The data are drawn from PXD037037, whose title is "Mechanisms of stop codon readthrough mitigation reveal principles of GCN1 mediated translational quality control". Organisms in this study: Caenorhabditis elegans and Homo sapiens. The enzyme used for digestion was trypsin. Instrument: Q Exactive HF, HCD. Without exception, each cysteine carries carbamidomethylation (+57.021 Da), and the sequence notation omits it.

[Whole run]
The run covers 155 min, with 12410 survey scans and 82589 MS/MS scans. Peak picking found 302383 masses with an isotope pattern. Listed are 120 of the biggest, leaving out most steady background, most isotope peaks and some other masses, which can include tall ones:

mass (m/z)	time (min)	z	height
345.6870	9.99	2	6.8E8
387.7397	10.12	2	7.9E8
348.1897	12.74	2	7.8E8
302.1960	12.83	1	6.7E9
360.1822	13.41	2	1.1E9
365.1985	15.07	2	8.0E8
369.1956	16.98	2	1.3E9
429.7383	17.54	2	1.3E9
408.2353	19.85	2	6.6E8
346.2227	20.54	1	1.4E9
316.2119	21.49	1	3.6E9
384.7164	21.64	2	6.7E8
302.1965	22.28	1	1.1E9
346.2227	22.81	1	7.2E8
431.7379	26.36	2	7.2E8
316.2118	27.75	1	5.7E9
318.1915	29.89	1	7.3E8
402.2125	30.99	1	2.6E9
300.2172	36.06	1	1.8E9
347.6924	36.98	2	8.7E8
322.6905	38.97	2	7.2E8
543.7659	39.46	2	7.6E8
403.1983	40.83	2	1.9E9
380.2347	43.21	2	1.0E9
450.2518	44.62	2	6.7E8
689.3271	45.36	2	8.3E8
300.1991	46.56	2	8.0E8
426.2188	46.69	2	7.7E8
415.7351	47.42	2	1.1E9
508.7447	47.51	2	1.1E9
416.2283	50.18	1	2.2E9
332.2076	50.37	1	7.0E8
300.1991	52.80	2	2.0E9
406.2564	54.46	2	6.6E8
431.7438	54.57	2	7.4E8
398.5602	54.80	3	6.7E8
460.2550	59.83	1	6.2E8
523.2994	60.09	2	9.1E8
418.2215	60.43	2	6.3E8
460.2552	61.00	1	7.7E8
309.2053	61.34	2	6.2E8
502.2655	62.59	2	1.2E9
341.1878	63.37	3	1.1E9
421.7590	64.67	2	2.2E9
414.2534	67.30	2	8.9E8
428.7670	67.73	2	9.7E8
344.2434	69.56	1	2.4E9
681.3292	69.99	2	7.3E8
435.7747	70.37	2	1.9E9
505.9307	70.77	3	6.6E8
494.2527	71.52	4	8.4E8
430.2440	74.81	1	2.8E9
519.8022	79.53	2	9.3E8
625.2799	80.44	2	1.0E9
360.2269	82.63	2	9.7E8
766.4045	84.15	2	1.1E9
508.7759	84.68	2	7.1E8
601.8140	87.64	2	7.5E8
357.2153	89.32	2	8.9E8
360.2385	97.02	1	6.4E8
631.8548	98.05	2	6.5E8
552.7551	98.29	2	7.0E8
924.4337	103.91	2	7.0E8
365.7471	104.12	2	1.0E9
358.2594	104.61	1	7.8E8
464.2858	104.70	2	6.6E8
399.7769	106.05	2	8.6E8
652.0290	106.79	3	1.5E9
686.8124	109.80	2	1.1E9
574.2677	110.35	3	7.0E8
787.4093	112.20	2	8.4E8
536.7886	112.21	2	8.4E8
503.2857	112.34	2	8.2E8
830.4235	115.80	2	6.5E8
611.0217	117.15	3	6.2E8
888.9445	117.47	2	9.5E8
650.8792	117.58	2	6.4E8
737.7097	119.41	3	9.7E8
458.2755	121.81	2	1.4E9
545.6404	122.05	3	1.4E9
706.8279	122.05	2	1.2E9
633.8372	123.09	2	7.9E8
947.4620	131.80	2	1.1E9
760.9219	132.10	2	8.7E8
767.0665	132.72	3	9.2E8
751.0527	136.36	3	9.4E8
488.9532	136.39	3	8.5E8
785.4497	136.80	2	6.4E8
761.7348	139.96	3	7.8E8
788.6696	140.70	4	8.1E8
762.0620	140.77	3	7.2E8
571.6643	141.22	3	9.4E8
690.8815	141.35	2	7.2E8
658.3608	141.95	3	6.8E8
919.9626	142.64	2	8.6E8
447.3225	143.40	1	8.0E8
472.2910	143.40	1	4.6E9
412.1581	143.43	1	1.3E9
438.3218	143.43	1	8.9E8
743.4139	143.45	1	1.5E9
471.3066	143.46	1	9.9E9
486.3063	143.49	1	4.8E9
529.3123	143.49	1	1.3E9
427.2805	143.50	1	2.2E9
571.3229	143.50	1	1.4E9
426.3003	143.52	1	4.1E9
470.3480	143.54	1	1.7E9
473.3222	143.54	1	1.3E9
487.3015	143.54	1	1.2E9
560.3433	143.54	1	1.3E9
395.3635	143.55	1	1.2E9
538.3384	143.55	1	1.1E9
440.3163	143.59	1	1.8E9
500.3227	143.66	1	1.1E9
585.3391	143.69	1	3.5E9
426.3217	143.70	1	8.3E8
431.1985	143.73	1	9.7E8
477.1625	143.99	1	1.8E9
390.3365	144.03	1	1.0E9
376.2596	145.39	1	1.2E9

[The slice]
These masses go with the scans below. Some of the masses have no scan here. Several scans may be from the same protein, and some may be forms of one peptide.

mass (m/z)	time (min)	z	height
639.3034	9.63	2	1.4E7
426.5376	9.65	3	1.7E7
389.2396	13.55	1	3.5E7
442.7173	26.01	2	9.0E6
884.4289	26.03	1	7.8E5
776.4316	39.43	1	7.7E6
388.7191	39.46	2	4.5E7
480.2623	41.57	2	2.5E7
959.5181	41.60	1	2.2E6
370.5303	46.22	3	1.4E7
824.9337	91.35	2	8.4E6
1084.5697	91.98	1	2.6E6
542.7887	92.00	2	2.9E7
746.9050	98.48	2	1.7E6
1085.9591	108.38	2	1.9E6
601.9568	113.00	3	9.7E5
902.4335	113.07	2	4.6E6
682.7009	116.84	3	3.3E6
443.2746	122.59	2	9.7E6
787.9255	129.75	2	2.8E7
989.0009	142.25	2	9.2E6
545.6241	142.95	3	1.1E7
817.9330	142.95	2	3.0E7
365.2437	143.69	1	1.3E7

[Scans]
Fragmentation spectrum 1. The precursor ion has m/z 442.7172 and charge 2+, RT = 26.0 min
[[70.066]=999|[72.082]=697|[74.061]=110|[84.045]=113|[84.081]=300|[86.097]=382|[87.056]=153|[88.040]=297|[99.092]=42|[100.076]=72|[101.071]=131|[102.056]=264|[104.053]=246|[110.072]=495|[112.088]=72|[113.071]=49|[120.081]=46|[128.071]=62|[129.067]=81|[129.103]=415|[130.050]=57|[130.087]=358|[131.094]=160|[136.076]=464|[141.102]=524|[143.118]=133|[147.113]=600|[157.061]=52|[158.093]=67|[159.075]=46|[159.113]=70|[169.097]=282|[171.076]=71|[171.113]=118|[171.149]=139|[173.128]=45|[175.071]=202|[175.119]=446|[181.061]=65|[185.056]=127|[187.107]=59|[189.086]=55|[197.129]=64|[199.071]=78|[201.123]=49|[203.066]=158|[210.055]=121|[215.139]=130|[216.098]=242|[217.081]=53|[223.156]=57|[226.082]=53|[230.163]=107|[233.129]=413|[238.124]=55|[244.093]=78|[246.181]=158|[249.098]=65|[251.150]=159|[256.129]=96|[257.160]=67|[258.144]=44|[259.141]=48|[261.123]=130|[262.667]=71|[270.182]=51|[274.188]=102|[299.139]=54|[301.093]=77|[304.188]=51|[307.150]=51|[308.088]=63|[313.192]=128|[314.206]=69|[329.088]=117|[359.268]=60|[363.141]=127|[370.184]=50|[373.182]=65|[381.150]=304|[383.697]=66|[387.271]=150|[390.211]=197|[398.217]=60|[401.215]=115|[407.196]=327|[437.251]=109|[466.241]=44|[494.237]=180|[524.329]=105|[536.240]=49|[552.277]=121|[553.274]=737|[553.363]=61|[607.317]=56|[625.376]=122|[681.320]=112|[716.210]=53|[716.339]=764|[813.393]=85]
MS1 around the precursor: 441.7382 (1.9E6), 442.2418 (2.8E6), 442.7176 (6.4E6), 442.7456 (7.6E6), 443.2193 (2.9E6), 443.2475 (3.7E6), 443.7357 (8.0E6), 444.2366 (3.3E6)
Ions assigned: 175.12 = y1 +R, 390.21 = y3 +NT, 553.27 = y4 +Y, 716.34 = y5 +Y, 813.39 = y6 +P, 407.20 = y6^2, 169.10 = b2 +AP, 158.09 = y1-NH3, 259.14 = y2-NH3, 373.18 = y3-NH3, 536.24 = y4-NH3, 141.10 = a2, 70.07 = imm(P), 74.06 = imm(T), 87.06 = imm(N), 112.09 = imm(R-NH3), 136.08 = imm(Y)
Potential peptides:
  APYYNTR - 99%

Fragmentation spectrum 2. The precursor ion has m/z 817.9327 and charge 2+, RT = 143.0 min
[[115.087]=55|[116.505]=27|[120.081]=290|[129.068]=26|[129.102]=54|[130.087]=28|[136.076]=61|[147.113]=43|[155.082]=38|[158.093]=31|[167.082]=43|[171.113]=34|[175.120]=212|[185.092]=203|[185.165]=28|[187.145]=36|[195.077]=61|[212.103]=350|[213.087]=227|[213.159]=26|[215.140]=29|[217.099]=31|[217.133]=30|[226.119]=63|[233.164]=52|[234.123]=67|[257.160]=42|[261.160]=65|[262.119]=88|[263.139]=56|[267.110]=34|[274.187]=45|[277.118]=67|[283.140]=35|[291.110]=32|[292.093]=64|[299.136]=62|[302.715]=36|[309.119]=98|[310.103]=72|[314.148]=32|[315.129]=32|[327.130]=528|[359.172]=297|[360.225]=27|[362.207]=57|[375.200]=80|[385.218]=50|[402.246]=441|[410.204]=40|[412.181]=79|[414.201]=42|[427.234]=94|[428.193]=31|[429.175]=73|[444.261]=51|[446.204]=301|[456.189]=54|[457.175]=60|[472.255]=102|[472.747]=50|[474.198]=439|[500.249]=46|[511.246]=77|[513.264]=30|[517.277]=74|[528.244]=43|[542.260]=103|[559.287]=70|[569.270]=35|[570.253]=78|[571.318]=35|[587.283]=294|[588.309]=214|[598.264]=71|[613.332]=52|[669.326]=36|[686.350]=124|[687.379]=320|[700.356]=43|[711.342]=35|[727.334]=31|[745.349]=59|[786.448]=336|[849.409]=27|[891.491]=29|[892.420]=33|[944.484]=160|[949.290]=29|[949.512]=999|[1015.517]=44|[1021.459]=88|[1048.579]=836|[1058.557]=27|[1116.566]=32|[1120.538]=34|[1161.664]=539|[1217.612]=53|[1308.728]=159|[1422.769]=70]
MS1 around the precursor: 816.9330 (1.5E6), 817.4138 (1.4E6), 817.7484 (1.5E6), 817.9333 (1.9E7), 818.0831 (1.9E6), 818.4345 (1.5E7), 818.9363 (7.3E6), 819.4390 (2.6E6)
Ions assigned: 175.12 = y1 +R, 274.19 = y2 +V, 402.25 = y3 +Q, 517.28 = y4 +D, 588.31 = y5 +A, 687.38 = y6 +V, 786.45 = y7 +V, 949.51 = y8 +Y, 1048.58 = y9 +V, 1161.66 = y10 +L, 1308.73 = y11 +F, 1422.77 = y12 +N, 213.09 = b2 +DP, 327.13 = b3 +N, 474.20 = b4 +F, 587.28 = b5 +L, 686.35 = b6 +V, 849.41 = b7 +Y, 158.09 = y1-NH3, 257.16 = y2-NH3, 385.22 = y3-NH3, 500.25 = y4-NH3, 195.08 = b2-H2O, 309.12 = b3-H2O, 310.10 = b3-NH3, 456.19 = b4-H2O, 457.18 = b4-NH3, 569.27 = b5-H2O, 570.25 = b5-NH3, 669.33 = b6-NH3, 185.09 = a2, 299.14 = a3, 446.20 = a4, 559.29 = a5, 171.11 = internal-VA, 185.17 = internal-LV-CO, 212.10 = internal-PN, 213.16 = internal-LV, 233.16 = internal-FL-CO, 234.12 = internal-NF-CO, 261.16 = internal-FL, 262.12 = internal-NF, 263.14 = internal-VY, 315.13 = internal-ADQ, 359.17 = internal-PNF, 360.23 = internal-FLV, 362.21 = internal-VYV, 375.20 = internal-NFL, 414.20 = internal-VADQ, 472.26 = internal-PNFL, 120.08 = imm(F), 136.08 = imm(Y)
Potential peptides:
  DPNFLVYVVADQVR - 99%
Looks chimeric with: PQGEVSFFEVLTTAPFSHELSK, charge 3, m/z 817.42; its peaks: 147.11 = y1, 226.12 = b2, 283.14 = b3, 412.18 = b4, 613.33 = y5, 745.35 = b7, 892.42 = b8, 944.48 = y8, 1015.52 = y9, 1021.46 = b9, 1116.57 = y10, 1120.54 = b10, 1217.61 = y11

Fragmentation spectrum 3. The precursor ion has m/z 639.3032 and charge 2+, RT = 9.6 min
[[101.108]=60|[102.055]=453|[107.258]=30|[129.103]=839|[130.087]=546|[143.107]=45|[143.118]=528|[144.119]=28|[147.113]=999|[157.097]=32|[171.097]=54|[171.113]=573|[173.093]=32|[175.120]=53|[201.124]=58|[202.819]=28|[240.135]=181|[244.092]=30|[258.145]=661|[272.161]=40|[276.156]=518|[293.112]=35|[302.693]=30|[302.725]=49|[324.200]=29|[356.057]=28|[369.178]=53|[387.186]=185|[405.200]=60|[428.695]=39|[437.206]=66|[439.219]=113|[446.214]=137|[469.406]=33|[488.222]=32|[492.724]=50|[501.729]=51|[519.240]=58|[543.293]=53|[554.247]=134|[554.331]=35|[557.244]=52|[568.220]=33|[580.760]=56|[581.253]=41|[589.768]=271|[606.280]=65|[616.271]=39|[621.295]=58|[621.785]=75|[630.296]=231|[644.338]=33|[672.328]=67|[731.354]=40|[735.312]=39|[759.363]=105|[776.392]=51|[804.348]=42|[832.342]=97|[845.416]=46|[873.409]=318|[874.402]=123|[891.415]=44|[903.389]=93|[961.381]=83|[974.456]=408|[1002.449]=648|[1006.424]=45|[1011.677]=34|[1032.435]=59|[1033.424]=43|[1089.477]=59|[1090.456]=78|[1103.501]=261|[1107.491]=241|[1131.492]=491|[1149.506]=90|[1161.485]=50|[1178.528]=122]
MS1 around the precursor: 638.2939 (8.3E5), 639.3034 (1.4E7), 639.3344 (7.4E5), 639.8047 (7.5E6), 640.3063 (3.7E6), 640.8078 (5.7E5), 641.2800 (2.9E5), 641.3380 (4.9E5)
Ions assigned: 147.11 = y1 +K, 276.16 = y2 +E, 405.20 = y3 +E, 519.24 = y4 +N, 606.28 = y5 +S, 735.31 = y6 +E, 891.42 = y7 +R, 446.21 = y7^2, 1107.49 = y9 +TD, 554.25 = y9^2, 1178.53 = y10 +A, 589.77 = y10^2, 171.11 = b2 +VA, 272.16 = b3 +T, 387.19 = b4 +D, 543.29 = b5 +R, 672.33 = b6 +E, 759.36 = b7 +S, 873.41 = b8 +N, 437.21 = b8^2, 1002.45 = b9 +E, 501.73 = b9^2, 1131.49 = b10 +E, 129.10 = y1-H2O, 130.09 = y1-NH3, 258.15 = y2-H2O, 874.40 = y7-NH3, 1089.48 = y9-H2O, 1090.46 = y9-NH3, 1161.49 = y10-NH3, 580.76 = y10-H2O^2, 581.25 = y10-NH3^2, 369.18 = b4-H2O, 428.70 = b8-NH3^2, 492.72 = b9-H2O^2, 557.24 = b10-H2O^2, 143.12 = a2, 644.34 = a6, 845.42 = a8, 974.46 = a9, 1103.50 = a10, 630.30 = precursor-H2O^2, 173.09 = internal-AT, 244.09 = internal-NE, 101.11 = imm(K), 102.06 = imm(E)
Potential peptides:
  VATDRESNEEK - 99%

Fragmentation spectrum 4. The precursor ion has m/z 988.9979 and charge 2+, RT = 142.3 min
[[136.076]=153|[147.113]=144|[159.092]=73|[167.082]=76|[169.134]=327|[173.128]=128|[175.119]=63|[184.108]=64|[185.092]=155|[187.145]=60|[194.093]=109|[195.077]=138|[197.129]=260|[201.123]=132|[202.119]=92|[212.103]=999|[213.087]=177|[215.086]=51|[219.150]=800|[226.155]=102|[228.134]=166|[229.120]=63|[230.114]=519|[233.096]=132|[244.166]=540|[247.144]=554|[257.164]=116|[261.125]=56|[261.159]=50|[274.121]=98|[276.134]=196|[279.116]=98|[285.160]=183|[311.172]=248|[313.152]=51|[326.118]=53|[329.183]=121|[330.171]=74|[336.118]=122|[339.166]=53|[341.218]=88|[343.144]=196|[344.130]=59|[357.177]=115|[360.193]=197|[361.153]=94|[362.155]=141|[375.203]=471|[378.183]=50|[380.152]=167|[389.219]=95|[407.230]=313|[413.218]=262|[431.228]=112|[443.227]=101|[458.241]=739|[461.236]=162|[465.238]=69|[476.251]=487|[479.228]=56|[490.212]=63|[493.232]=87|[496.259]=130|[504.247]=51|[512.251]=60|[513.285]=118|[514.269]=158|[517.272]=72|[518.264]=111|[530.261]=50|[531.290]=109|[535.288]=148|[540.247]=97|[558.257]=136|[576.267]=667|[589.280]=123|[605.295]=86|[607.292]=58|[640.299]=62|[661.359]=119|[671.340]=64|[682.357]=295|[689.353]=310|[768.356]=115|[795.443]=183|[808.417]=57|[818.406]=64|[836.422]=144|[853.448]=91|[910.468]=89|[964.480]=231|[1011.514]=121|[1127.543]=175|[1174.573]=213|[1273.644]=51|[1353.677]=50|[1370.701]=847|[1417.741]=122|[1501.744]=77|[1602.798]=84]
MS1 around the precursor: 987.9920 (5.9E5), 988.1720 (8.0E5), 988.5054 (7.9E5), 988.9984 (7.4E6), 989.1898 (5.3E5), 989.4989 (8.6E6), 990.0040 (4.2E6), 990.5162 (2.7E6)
Ions assigned: 147.11 = y1 +K, 244.17 = y2 +P, 407.23 = y3 +Y, 535.29 = y4 +Q, 682.36 = y5 +F, 795.44 = y6 +I, 910.47 = y7 +D, 1011.51 = y8 +T, 1174.57 = y9 +Y, 1273.64 = y10 +V, 1370.70 = y11 +P, 1501.74 = y12 +M, 1602.80 = y13 +T, 247.14 = b2 +FV, 375.20 = b3 +Q, 476.25 = b4 +T, 607.29 = b5 +M, 226.16 = y2-H2O, 389.22 = y3-H2O, 518.26 = y4-NH3, 1353.68 = y11-NH3, 458.24 = b4-H2O, 589.28 = b5-H2O, 219.15 = a2, 311.17 = internal-VQT-H2O, 329.18 = internal-VQT, 343.14 = internal-QTM-H2O, 360.19 = internal-PVY, 361.15 = internal-QTM, 493.23 = internal-YTDI, 504.25 = internal-DIFQ, 576.27 = internal-PVYTD, 689.35 = internal-PVYTDI, 136.08 = imm(Y)
Potential peptides:
  FVQTMPVYTDIFQYPK - 99%

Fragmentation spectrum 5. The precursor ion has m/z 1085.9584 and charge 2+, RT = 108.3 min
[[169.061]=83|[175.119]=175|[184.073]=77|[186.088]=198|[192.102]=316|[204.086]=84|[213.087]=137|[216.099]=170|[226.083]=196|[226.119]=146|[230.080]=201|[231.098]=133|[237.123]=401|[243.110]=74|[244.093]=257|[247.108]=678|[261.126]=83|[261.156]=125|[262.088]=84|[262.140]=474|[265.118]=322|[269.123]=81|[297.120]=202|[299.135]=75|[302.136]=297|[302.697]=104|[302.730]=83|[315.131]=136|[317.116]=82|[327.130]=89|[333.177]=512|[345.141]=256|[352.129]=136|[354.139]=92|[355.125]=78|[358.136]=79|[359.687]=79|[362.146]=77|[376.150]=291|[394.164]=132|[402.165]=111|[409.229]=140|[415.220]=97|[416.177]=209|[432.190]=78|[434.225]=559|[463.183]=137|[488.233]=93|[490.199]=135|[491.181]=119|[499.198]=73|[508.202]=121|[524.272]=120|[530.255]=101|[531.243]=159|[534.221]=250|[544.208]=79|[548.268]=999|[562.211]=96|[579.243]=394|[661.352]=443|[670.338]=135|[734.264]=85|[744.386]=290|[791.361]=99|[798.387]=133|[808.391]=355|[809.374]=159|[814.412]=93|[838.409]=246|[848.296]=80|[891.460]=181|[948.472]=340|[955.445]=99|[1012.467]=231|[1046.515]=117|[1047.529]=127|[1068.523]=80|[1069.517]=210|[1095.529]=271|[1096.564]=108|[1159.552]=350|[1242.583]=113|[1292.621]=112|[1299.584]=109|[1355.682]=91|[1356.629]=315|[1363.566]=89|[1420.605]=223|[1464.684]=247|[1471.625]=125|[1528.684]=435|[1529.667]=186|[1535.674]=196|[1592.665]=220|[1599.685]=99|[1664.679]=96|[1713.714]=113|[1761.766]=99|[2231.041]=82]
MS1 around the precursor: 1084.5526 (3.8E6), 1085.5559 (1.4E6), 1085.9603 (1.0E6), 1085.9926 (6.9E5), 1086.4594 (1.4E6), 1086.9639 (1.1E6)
Ions assigned: 262.14 = y2 +DK, 333.18 = y3 +A, 434.23 = y4 +T, 548.27 = y5 +N, 661.35 = y6 +I, 808.39 = y7 +M[Oxidation], 955.45 = y8 +F, 1012.47 = y9 +G, 1159.55 = y10 +F, 1420.61 = y13 +GGM[Oxidation], 1535.67 = y14 +D, 1592.67 = y15 +G, 265.12 = b2 +YT, 394.16 = b3 +E, 508.20 = b4 +N, 579.24 = b5 +A, 530.26 = y5-H2O, 531.24 = y5-NH3, 744.39 = y7-CH4SO, 791.36 = y7-NH3, 891.46 = y8-CH4SO, 1242.58 = y11-CH4SO, 1356.63 = y13-CH4SO, 1528.68 = y15-CH4SO, 247.11 = b2-H2O, 376.15 = b3-H2O, 490.20 = b4-H2O, 491.18 = b4-NH3, 562.21 = b5-NH3, 734.26 = b7-NH3, 848.30 = b9-NH3, 237.12 = a2, 186.09 = internal-NA, 213.09 = internal-TE-H2O, 216.10 = internal-NT, 226.08 = internal-EN-H2O, 231.10 = internal-TE, 243.11 = internal-NAG, 244.09 = internal-EN, 261.13 = internal-M[Oxidation]I, 262.09 = internal-GGM[Oxidation], 297.12 = internal-ENA-H2O, 315.13 = internal-ENA, 327.13 = internal-TEN-H2O, 345.14 = internal-TEN, 358.14 = internal-NAGD, 402.17 = internal-NTAD, 416.18 = internal-TENA, 499.20 = internal-M[Oxidation]FGF
Potential peptides:
  YTENAGDGGM[Oxidation]FGFM[Oxidation]INTADK - 99%

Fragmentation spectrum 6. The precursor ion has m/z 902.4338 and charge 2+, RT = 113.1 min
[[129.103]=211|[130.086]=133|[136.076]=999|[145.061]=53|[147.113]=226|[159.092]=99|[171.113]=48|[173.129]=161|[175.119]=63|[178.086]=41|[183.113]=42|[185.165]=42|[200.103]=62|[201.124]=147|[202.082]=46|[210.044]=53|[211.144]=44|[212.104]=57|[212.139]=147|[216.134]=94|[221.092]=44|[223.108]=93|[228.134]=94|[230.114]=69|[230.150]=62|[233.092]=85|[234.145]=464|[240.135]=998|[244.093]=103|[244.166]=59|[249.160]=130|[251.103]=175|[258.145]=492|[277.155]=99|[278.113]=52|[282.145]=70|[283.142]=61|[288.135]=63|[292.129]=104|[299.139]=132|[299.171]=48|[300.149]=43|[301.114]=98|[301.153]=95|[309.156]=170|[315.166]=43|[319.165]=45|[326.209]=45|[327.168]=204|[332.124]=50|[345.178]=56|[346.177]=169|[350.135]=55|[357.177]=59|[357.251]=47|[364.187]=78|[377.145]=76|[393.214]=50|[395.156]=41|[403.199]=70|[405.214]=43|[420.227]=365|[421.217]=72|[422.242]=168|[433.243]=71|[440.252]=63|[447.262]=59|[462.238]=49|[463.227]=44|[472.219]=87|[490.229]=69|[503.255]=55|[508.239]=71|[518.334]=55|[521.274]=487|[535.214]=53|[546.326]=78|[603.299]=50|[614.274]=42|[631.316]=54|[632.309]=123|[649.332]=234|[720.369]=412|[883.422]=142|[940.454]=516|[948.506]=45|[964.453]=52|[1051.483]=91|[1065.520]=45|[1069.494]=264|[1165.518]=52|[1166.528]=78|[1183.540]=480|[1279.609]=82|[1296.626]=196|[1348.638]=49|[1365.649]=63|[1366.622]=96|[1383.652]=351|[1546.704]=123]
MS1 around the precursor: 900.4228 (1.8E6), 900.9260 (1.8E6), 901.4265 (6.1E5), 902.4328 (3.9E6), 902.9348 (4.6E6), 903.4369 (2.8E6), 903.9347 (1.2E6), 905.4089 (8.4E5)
Ions assigned: 147.11 = y1 +K, 234.15 = y2 +S, 420.23 = y3 +W, 521.27 = y4 +T, 649.33 = y5 +Q, 720.37 = y6 +A, 883.42 = y7 +Y, 940.45 = y8 +G, 1069.49 = y9 +E, 1183.54 = y10 +N, 1296.63 = y11 +L, 1383.65 = y12 +S, 1546.70 = y13 +Y, 145.06 = b2 +GS, 258.15 = b3 +I, 508.24 = b5 +YS, 129.10 = y1-H2O, 130.09 = y1-NH3, 216.13 = y2-H2O, 631.32 = y5-H2O, 632.31 = y5-NH3, 1051.48 = y9-H2O, 1165.52 = y10-H2O, 1279.61 = y11-NH3, 1365.65 = y12-H2O, 240.14 = b3-H2O, 403.20 = b4-H2O, 490.23 = b5-H2O, 1366.62 = b13-H2O, 230.15 = a3, 173.13 = internal-SI-CO, 183.11 = internal-SI-H2O, 200.10 = internal-AQ, 201.12 = internal-SI, 212.10 = internal-QT-H2O, 221.09 = internal-GY, 223.11 = internal-YS-CO, 228.13 = internal-LN, 230.11 = internal-QT, 233.09 = internal-YS-H2O, 244.09 = internal-NE, 249.16 = internal-IY-CO, 251.10 = internal-YS, 277.16 = internal-IY, 283.14 = internal-AQT-H2O, 288.14 = internal-TW, 292.13 = internal-GYA, 301.11 = internal-NEG, 301.15 = internal-AQT, 315.17 = internal-SLN, 332.12 = internal-EGY-H2O, 346.18 = internal-SIY-H2O, 350.14 = internal-EGY, 357.18 = internal-LNE, 364.19 = internal-SIY, 136.08 = imm(Y), 159.09 = imm(W)
Potential peptides:
  GSIYSLNEGYAQTWSK - 99%

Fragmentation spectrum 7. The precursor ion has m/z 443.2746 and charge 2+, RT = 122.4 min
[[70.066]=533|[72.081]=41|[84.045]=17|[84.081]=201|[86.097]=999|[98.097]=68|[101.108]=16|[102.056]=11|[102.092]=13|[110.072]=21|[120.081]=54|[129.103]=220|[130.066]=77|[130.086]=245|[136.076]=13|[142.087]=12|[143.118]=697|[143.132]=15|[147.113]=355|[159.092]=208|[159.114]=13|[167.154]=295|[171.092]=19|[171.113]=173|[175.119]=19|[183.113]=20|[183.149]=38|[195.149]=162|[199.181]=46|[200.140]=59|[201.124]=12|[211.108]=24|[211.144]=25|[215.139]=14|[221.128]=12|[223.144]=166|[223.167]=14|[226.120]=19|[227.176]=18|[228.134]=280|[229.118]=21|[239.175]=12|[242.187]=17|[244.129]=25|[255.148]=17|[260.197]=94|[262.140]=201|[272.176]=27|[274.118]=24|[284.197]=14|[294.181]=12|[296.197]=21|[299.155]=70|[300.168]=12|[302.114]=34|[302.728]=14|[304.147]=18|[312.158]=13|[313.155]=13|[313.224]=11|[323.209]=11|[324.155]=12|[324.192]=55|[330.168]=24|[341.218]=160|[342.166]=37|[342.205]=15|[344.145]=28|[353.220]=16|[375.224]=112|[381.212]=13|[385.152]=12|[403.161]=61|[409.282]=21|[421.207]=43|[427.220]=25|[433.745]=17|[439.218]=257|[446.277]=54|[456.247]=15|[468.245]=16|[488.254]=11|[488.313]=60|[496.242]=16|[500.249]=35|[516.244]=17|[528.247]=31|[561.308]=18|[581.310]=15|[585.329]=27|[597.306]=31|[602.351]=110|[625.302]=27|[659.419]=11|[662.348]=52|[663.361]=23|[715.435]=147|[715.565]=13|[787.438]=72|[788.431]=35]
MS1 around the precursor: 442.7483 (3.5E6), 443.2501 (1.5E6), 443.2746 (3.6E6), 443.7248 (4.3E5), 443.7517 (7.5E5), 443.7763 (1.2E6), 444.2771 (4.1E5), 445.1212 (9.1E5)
Ions assigned: 147.11 = y1 +K, 262.14 = y2 +D, 375.22 = y3 +I, 488.31 = y4 +L, 602.35 = y5 +N, 715.44 = y6 +L, 171.11 = b2 +GL, 284.20 = b3 +L, 129.10 = y1-H2O, 130.09 = y1-NH3, 244.13 = y2-H2O, 585.33 = y5-NH3, 381.21 = b4-NH3, 143.12 = a2, 199.18 = internal-LL-CO, 200.14 = internal-LN-CO, 201.12 = internal-ID-CO, 227.18 = internal-LL, 228.13 = internal-LN, 229.12 = internal-ID, 341.22 = internal-LLN, 342.21 = internal-LID, 456.25 = internal-NLID, 84.08 = imm(K-NH3), 86.10 = imm(L/I), 101.11 = imm(K)
Potential peptides:
  GLLNLIDK - 98%

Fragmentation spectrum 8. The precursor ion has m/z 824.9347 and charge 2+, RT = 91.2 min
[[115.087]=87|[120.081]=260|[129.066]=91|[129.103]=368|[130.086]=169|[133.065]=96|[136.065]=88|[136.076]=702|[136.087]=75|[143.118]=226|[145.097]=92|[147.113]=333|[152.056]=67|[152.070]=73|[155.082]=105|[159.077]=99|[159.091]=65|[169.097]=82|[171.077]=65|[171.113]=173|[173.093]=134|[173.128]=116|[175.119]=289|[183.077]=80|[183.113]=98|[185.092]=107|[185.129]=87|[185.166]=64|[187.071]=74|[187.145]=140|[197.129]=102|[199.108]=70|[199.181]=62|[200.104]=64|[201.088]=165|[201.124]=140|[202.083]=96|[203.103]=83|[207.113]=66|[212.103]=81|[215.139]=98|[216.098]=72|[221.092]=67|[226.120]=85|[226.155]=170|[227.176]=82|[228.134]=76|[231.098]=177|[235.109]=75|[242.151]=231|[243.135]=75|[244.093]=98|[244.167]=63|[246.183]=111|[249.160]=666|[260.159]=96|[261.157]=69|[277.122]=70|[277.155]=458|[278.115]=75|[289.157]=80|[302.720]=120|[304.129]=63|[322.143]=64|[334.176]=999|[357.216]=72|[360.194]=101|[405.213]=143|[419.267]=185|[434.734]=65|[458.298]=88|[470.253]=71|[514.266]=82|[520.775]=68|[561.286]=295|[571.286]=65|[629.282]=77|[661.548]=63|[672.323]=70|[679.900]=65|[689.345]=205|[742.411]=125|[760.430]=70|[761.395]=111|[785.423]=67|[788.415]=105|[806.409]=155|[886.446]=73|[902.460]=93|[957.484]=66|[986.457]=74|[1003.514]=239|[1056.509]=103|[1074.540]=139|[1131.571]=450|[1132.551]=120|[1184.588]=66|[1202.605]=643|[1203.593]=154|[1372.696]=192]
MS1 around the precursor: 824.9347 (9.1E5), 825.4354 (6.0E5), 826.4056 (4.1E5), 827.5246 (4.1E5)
Ions assigned: 147.11 = y1 +K, 246.18 = y2 +V, 561.29 = y5 +GEE, 689.35 = y6 +Q, 788.42 = y7 +V, 902.46 = y8 +N, 1003.51 = y9 +T, 1074.54 = y10 +A, 1131.57 = y11 +G, 1202.61 = y12 +A, 1372.70 = y14 +GI, 277.16 = b2 +LY, 334.18 = b3 +G, 129.10 = y1-H2O, 130.09 = y1-NH3, 357.22 = y3-H2O, 672.32 = y6-NH3, 1184.59 = y12-H2O, 249.16 = a2, 129.07 = internal-AG, 143.12 = internal-GI-CO, 145.10 = internal-AT-CO, 155.08 = internal-AT-H2O, 159.08 = internal-GE-CO, 171.11 = internal-GI, 173.09 = internal-AT, 185.13 = internal-IA, 187.07 = internal-GE, 200.10 = internal-AGA, 216.10 = internal-TN, 221.09 = internal-YG, 228.13 = internal-VQ, 242.15 = internal-GIA, 405.21 = internal-YGIA, 136.08 = imm(Y)
Potential peptides:
  LYGIAGATNVQGEEVK - 99%

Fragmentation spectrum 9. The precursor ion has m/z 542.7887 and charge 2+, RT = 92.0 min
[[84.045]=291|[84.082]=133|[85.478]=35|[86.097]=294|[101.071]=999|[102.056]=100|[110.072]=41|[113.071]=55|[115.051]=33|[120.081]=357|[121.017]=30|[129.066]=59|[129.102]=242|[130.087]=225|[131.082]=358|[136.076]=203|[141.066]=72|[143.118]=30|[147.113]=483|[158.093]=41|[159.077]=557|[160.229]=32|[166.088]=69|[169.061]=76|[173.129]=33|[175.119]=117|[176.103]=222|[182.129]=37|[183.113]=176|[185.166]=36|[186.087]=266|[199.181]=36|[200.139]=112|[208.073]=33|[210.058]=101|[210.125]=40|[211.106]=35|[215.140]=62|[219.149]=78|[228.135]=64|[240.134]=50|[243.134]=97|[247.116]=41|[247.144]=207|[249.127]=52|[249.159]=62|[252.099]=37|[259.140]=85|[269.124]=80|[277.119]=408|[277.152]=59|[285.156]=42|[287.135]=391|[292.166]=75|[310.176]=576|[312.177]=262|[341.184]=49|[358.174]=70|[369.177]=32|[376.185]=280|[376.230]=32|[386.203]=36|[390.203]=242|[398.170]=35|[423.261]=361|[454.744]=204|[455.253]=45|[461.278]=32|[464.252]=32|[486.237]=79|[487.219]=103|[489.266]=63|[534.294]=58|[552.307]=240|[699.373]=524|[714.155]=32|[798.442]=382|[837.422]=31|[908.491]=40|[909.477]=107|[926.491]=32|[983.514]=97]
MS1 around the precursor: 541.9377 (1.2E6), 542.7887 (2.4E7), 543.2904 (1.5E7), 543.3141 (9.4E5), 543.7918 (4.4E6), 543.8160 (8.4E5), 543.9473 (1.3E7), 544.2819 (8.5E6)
Ions assigned: 147.11 = y1 +K, 310.18 = y2 +Y, 423.26 = y3 +L, 552.31 = y4 +E, 699.37 = y5 +F, 798.44 = y6 +V, 926.49 = y7 +Q, 983.51 = y8 +G, 159.08 = b2 +TG, 287.14 = b3 +Q, 386.20 = b4 +V, 129.10 = y1-H2O, 130.09 = y1-NH3, 292.17 = y2-H2O, 534.29 = y4-H2O, 341.18 = y5-H2O^2, 908.49 = y7-H2O, 909.48 = y7-NH3, 454.74 = y7-H2O^2, 141.07 = b2-H2O, 269.12 = b3-H2O, 369.18 = b4-NH3, 131.08 = a2, 259.14 = a3, 158.09 = internal-GQ-CO, 186.09 = internal-GQ, 200.14 = internal-QV-CO, 215.14 = internal-EL-CO, 219.15 = internal-VF-CO, 228.14 = internal-QV, 243.13 = internal-EL, 247.14 = internal-VF, 277.12 = internal-FE, 285.16 = internal-GQV, 358.17 = internal-VFE-H2O, 376.19 = internal-VFE, 390.20 = internal-FEL, 84.05 = imm(E-H2O), 84.08 = imm(K-NH3), 86.10 = imm(L/I), 101.07 = imm(Q), 102.06 = imm(E), 120.08 = imm(F), 136.08 = imm(Y)
Potential peptides:
  TGQVFELYK - 99%

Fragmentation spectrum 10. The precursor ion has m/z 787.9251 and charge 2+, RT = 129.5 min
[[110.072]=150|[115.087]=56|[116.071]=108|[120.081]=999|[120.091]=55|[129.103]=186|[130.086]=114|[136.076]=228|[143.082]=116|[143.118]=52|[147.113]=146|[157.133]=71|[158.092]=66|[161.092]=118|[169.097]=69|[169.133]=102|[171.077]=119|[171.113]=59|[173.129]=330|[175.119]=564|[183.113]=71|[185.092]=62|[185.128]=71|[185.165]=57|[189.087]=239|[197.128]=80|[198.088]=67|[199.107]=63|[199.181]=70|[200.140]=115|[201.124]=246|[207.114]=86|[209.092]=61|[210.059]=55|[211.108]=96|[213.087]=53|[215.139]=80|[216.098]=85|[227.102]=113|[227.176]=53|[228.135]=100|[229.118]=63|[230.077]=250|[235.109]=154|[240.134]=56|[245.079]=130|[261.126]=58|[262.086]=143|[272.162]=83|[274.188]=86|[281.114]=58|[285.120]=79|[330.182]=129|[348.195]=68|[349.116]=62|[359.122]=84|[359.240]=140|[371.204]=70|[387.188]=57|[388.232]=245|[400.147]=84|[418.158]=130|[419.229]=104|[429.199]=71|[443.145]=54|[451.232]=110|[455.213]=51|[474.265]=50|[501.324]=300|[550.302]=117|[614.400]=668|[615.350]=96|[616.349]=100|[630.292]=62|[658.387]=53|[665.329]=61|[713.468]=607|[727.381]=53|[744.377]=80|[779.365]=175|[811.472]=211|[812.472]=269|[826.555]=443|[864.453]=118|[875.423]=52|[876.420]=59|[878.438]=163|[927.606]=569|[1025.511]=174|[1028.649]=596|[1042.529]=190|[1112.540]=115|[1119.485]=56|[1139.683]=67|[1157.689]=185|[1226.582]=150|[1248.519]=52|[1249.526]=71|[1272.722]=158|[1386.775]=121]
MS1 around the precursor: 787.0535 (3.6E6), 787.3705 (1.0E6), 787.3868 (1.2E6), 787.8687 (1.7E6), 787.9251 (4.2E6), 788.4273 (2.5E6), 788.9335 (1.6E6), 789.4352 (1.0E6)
Ions assigned: 175.12 = y1 +R, 274.19 = y2 +V, 388.23 = y3 +N, 614.40 = y5 +LL, 713.47 = y6 +V, 826.56 = y7 +L, 927.61 = y8 +T, 1028.65 = y9 +T, 1157.69 = y10 +E, 1272.72 = y11 +D, 1386.78 = y12 +N, 189.09 = b2 +ST, 418.16 = b4 +ND, 158.09 = y1-NH3, 371.20 = y3-NH3, 1139.68 = y10-H2O, 171.08 = b2-H2O, 285.12 = b3-H2O, 400.15 = b4-H2O, 161.09 = a2, 359.12 = internal-NDE
Potential peptides:
  STNDETTLVLLNVR - 99%

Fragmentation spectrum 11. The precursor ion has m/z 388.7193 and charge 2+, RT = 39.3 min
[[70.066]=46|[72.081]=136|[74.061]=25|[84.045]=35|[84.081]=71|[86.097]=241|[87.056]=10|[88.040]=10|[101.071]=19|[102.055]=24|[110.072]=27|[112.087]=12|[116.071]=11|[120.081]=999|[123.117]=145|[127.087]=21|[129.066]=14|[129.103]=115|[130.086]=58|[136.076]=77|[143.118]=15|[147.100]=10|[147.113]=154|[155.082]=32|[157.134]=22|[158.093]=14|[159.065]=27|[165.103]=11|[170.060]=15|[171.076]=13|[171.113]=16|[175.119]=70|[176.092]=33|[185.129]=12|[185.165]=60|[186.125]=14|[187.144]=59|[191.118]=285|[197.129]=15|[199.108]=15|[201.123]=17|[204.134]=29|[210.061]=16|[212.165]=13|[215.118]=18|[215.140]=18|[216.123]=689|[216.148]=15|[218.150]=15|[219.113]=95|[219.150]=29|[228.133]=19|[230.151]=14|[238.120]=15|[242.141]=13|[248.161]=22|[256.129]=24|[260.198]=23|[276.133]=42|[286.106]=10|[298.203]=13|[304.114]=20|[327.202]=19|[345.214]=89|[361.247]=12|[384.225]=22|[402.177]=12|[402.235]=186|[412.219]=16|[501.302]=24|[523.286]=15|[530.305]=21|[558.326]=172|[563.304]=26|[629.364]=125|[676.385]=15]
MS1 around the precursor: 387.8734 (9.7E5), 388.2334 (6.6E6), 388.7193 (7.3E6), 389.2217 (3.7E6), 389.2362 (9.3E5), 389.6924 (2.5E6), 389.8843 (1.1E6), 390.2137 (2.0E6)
Ions assigned: 147.11 = y1 +K, 248.16 = y2 +T, 345.21 = y3 +P, 402.24 = y4 +G, 501.30 = y5 +V, 558.33 = y6 +G, 629.36 = y7 +A, 219.11 = b2 +FA, 276.13 = b3 +G, 129.10 = y1-H2O, 130.09 = y1-NH3, 230.15 = y2-H2O, 327.20 = y3-H2O, 384.23 = y4-H2O, 191.12 = a2, 101.07 = internal-AG-CO, 127.09 = internal-GP-CO, 129.07 = internal-AG, 155.08 = internal-GP, 171.11 = internal-PT-CO, 199.11 = internal-PT, 228.13 = internal-AGV, 238.12 = internal-GPT-H2O, 256.13 = internal-GPT, 70.07 = imm(P), 72.08 = imm(V), 74.06 = imm(T), 84.08 = imm(K-NH3), 120.08 = imm(F)
Potential peptides:
  FAGVGPTK - 99%

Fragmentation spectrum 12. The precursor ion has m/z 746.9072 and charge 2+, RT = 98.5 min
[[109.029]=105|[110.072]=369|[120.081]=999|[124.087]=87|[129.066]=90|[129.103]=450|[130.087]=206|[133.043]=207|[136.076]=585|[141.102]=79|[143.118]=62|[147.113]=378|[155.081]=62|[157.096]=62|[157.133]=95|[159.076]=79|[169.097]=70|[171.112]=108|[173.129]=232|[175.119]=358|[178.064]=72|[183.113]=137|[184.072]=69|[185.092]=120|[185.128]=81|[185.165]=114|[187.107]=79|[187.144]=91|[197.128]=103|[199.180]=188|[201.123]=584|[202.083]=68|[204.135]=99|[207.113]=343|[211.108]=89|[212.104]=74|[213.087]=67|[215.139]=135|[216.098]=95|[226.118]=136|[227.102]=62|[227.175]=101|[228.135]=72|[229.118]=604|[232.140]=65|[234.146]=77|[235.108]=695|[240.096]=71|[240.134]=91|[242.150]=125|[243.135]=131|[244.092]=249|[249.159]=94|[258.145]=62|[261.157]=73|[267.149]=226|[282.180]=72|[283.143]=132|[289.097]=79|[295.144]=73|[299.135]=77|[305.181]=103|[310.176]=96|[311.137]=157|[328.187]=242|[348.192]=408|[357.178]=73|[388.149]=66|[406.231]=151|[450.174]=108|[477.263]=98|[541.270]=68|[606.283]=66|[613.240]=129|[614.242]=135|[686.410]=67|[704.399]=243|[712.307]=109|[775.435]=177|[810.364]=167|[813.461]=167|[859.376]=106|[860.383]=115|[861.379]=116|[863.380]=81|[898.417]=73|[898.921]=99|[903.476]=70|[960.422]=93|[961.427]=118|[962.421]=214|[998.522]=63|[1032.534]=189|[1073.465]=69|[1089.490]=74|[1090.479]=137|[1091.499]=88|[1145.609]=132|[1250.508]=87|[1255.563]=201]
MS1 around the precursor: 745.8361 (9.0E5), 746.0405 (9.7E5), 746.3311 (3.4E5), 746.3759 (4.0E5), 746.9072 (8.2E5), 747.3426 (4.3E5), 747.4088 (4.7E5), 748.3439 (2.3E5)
Ions assigned: 147.11 = y1 +K, 204.14 = y2 +G, 305.18 = y3 +T, 406.23 = y4 +T, 477.26 = y5 +A, 704.40 = y8 +GGL, 775.44 = y9 +A, 903.48 = y10 +Q, 1032.53 = y11 +E, 1145.61 = y12 +I, 235.11 = b2 +AY, 348.19 = b3 +I, 129.10 = y1-H2O, 130.09 = y1-NH3, 187.11 = y2-NH3, 998.52 = b10-H2O, 207.11 = a2, 228.14 = internal-GGL, 242.15 = internal-GLA, 136.08 = imm(Y)
Potential peptides:
  AYIIEQAGGLATTGK - 99%

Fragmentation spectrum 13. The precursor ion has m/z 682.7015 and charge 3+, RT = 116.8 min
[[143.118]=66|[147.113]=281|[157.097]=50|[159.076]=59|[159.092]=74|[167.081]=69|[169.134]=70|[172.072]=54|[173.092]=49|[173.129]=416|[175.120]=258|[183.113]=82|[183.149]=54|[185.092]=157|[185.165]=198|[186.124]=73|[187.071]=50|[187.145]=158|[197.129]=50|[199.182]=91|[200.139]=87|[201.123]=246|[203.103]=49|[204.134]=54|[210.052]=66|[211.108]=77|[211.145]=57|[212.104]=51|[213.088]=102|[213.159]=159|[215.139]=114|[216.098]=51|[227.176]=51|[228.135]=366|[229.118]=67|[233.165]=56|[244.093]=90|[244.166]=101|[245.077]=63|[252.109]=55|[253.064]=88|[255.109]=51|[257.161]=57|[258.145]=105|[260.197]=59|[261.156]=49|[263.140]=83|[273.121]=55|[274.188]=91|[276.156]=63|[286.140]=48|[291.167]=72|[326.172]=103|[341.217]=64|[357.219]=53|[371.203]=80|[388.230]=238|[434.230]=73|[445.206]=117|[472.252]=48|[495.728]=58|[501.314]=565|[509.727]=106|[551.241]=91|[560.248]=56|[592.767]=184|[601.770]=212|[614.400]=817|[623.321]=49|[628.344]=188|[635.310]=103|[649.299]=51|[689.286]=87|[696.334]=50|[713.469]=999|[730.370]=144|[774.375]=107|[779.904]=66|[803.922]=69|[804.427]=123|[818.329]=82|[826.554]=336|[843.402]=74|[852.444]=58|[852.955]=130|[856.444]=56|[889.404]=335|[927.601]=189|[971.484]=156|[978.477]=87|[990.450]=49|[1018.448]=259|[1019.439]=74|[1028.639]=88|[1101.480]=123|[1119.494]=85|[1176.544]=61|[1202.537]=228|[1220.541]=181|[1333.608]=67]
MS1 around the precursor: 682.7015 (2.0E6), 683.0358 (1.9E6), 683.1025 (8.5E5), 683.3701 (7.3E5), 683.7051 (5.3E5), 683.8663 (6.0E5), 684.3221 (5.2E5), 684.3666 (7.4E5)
Against scan 10, this peptide measures about 471.25 Da heavier. The peaks in common include that scan's y1, y2, y3, y5, y6, y7, y8 and y9. Moved by the same mass: scan 10's b4 to 889.40 (b8 here).
Ions assigned: 175.12 = y1 +R, 274.19 = y2 +V, 388.23 = y3 +N, 501.31 = y4 +L, 614.40 = y5 +L, 713.47 = y6 +V, 826.55 = y7 +L, 927.60 = y8 +T, 1028.64 = y9 +T, 201.12 = b2 +TV, 472.25 = b4 +DR, 774.38 = b7 +STN, 889.40 = b8 +D, 445.21 = b8^2, 1018.45 = b9 +E, 509.73 = b9^2, 1119.49 = b10 +T, 560.25 = b10^2, 1220.54 = b11 +T, 257.16 = y2-NH3, 371.20 = y3-NH3, 628.34 = y11-NH3^2, 183.11 = b2-H2O, 1101.48 = b10-H2O, 551.24 = b10-H2O^2, 1202.54 = b11-H2O, 601.77 = b11-H2O^2, 173.13 = a2, 990.45 = a9, 185.09 = internal-TT-H2O, 185.17 = internal-LV-CO, 187.15 = internal-TL-CO, 197.13 = internal-TL-H2O, 199.18 = internal-LL-CO, 200.14 = internal-LN-CO, 203.10 = internal-TT, 213.16 = internal-LV, 215.14 = internal-TL, 216.10 = internal-TN, 227.18 = internal-LL, 228.14 = internal-LN, 245.08 = internal-DE, 341.22 = internal-LLN
Potential peptides:
  TVDRSTNDETTLVLLNVR - 99%

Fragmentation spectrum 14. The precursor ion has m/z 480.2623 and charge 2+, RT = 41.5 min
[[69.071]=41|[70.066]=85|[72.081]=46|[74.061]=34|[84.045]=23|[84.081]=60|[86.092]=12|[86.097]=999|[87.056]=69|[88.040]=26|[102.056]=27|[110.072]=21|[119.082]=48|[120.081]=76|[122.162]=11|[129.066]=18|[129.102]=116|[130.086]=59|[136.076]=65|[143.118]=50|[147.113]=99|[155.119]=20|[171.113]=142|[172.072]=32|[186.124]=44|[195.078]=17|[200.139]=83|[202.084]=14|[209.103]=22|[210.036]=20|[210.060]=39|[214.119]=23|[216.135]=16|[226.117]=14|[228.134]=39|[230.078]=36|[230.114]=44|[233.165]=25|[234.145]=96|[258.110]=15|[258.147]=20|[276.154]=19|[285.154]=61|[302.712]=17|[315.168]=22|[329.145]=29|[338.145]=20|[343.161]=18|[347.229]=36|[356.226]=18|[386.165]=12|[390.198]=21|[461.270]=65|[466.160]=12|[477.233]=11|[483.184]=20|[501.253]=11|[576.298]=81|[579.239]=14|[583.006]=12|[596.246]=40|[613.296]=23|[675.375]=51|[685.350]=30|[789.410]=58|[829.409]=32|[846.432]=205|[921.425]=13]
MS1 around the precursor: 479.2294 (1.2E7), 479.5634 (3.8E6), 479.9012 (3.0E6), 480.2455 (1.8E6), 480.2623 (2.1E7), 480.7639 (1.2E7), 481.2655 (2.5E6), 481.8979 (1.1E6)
Ions assigned: 147.11 = y1 +K, 234.15 = y2 +S, 347.23 = y3 +L, 461.27 = y4 +N, 576.30 = y5 +D, 675.38 = y6 +V, 789.41 = y7 +N, 846.43 = y8 +G, 171.11 = b2 +IG, 285.15 = b3 +N, 613.30 = b6 +VDN, 129.10 = y1-H2O, 130.09 = y1-NH3, 216.14 = y2-H2O, 829.41 = y8-NH3, 143.12 = a2, 172.07 = internal-GN, 186.12 = internal-NV-CO, 200.14 = internal-NL-CO, 202.08 = internal-DN-CO, 214.12 = internal-NV, 228.13 = internal-NL, 230.08 = internal-DN, 315.17 = internal-NLS, 329.15 = internal-NVD, 343.16 = internal-DNL, 386.17 = internal-GNVD, 72.08 = imm(V), 84.08 = imm(K-NH3), 86.10 = imm(L/I), 87.06 = imm(N), 88.04 = imm(D)
Potential peptides:
  IGNVDNLSK - 99%

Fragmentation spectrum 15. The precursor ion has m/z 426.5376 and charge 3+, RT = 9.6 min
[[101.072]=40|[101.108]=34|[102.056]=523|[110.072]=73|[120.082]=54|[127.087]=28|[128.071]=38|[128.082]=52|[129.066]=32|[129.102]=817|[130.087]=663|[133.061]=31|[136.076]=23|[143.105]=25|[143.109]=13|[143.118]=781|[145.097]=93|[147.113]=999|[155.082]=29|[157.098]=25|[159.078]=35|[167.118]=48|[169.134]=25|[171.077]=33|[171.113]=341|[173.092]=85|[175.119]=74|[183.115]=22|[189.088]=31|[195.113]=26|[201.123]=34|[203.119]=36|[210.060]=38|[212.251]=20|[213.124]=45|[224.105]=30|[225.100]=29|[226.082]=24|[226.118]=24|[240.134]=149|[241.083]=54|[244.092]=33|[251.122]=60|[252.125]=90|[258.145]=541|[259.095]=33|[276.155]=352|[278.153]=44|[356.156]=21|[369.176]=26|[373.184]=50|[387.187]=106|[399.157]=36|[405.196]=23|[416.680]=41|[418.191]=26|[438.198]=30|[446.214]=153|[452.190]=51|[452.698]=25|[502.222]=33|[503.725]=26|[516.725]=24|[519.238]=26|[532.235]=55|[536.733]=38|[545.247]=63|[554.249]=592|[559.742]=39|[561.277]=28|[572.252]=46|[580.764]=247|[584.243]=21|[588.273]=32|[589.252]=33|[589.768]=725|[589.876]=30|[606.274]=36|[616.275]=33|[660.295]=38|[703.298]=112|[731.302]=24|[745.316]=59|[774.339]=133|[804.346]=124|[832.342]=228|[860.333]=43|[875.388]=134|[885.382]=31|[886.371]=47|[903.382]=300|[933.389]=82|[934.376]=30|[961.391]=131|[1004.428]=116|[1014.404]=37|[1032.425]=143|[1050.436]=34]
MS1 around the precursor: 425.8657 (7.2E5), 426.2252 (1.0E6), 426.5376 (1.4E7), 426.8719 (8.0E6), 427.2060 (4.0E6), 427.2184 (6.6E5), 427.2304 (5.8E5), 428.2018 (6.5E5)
The same neutral mass as scan 3, in a different charge state and at about the same time. Recurring here: that scan's y1, y2, y3, y4, y5, y7^2, y9^2 and y10^2.
Ions assigned: 147.11 = y1 +K, 276.16 = y2 +E, 405.20 = y3 +E, 519.24 = y4 +N, 606.27 = y5 +S, 446.21 = y7^2 +RE, 503.73 = y8^2 +D, 554.25 = y9^2 +T, 589.77 = y10^2 +A, 171.11 = b2 +VA, 387.19 = b4 +TD, 129.10 = y1-H2O, 130.09 = y1-NH3, 258.15 = y2-H2O, 251.12 = y4-H2O^2, 589.25 = y5-NH3, 545.25 = y9-H2O^2, 580.76 = y10-H2O^2, 369.18 = b4-H2O, 143.12 = a2, 145.10 = internal-AT-CO, 155.08 = internal-AT-H2O, 173.09 = internal-AT, 226.08 = internal-NE-H2O, 244.09 = internal-NE, 373.18 = internal-TDR, 502.22 = internal-TDRE, 101.11 = imm(K), 102.06 = imm(E)
Potential peptides:
  VATDRESNEEK - 99%

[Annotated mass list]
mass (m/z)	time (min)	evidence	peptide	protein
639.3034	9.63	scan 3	VATDRESNEEK	map-2
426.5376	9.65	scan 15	VATDRESNEEK	map-2
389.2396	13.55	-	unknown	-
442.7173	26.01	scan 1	APYYNTR	C34H4.1
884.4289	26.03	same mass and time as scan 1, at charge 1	APYYNTR	C34H4.1
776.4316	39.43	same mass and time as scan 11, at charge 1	FAGVGPTK	C34H4.1
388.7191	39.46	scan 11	FAGVGPTK	C34H4.1
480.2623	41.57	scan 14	IGNVDNLSK	C34H4.1
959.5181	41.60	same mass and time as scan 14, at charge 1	IGNVDNLSK	C34H4.1
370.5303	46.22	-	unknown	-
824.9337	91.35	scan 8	LYGIAGATNVQGEEVK	fbp-1
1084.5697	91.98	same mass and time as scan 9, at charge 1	TGQVFELYK	C34H4.1
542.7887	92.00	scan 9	TGQVFELYK	C34H4.1
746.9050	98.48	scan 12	AYIIEQAGGLATTGK	fbp-1
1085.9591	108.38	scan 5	YTENAGDGGM[Oxidation]FGFM[Oxidation]INTADK	C34H4.1
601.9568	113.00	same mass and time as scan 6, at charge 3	GSIYSLNEGYAQTWSK	fbp-1
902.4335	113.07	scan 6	GSIYSLNEGYAQTWSK	fbp-1
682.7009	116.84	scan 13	TVDRSTNDETTLVLLNVR	C34H4.1
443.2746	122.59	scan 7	GLLNLIDK	map-2
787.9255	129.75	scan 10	STNDETTLVLLNVR	C34H4.1
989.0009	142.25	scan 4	FVQTMPVYTDIFQYPK	C34H4.1
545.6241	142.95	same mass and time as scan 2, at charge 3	DPNFLVYVVADQVR	C34H4.1
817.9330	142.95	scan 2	DPNFLVYVVADQVR	C34H4.1
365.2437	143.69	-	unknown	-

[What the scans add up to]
- Scans 1, 2, 4, 5, 9, 10, 11, 13 and 14: 9 peptides of Amine oxidase (C34H4.1, O45144). These scans cover residues 20-45, 121-152, 157-163, 278-297 and 316-331 of its 397 residues.
- Scans 3, 7 and 15: 2 peptides of Methionine aminopeptidase 2 (map-2, H1UBK1). These scans cover residues 133-143 and 391-398 of its 468 residues.
- Scans 6, 8 and 12: 3 peptides of Fructose-1,6-bisphosphatase isozyme 2 (fbp-1, G5EBJ7). These scans cover residues 61-76, 211-226 and 290-304 of its 341 residues.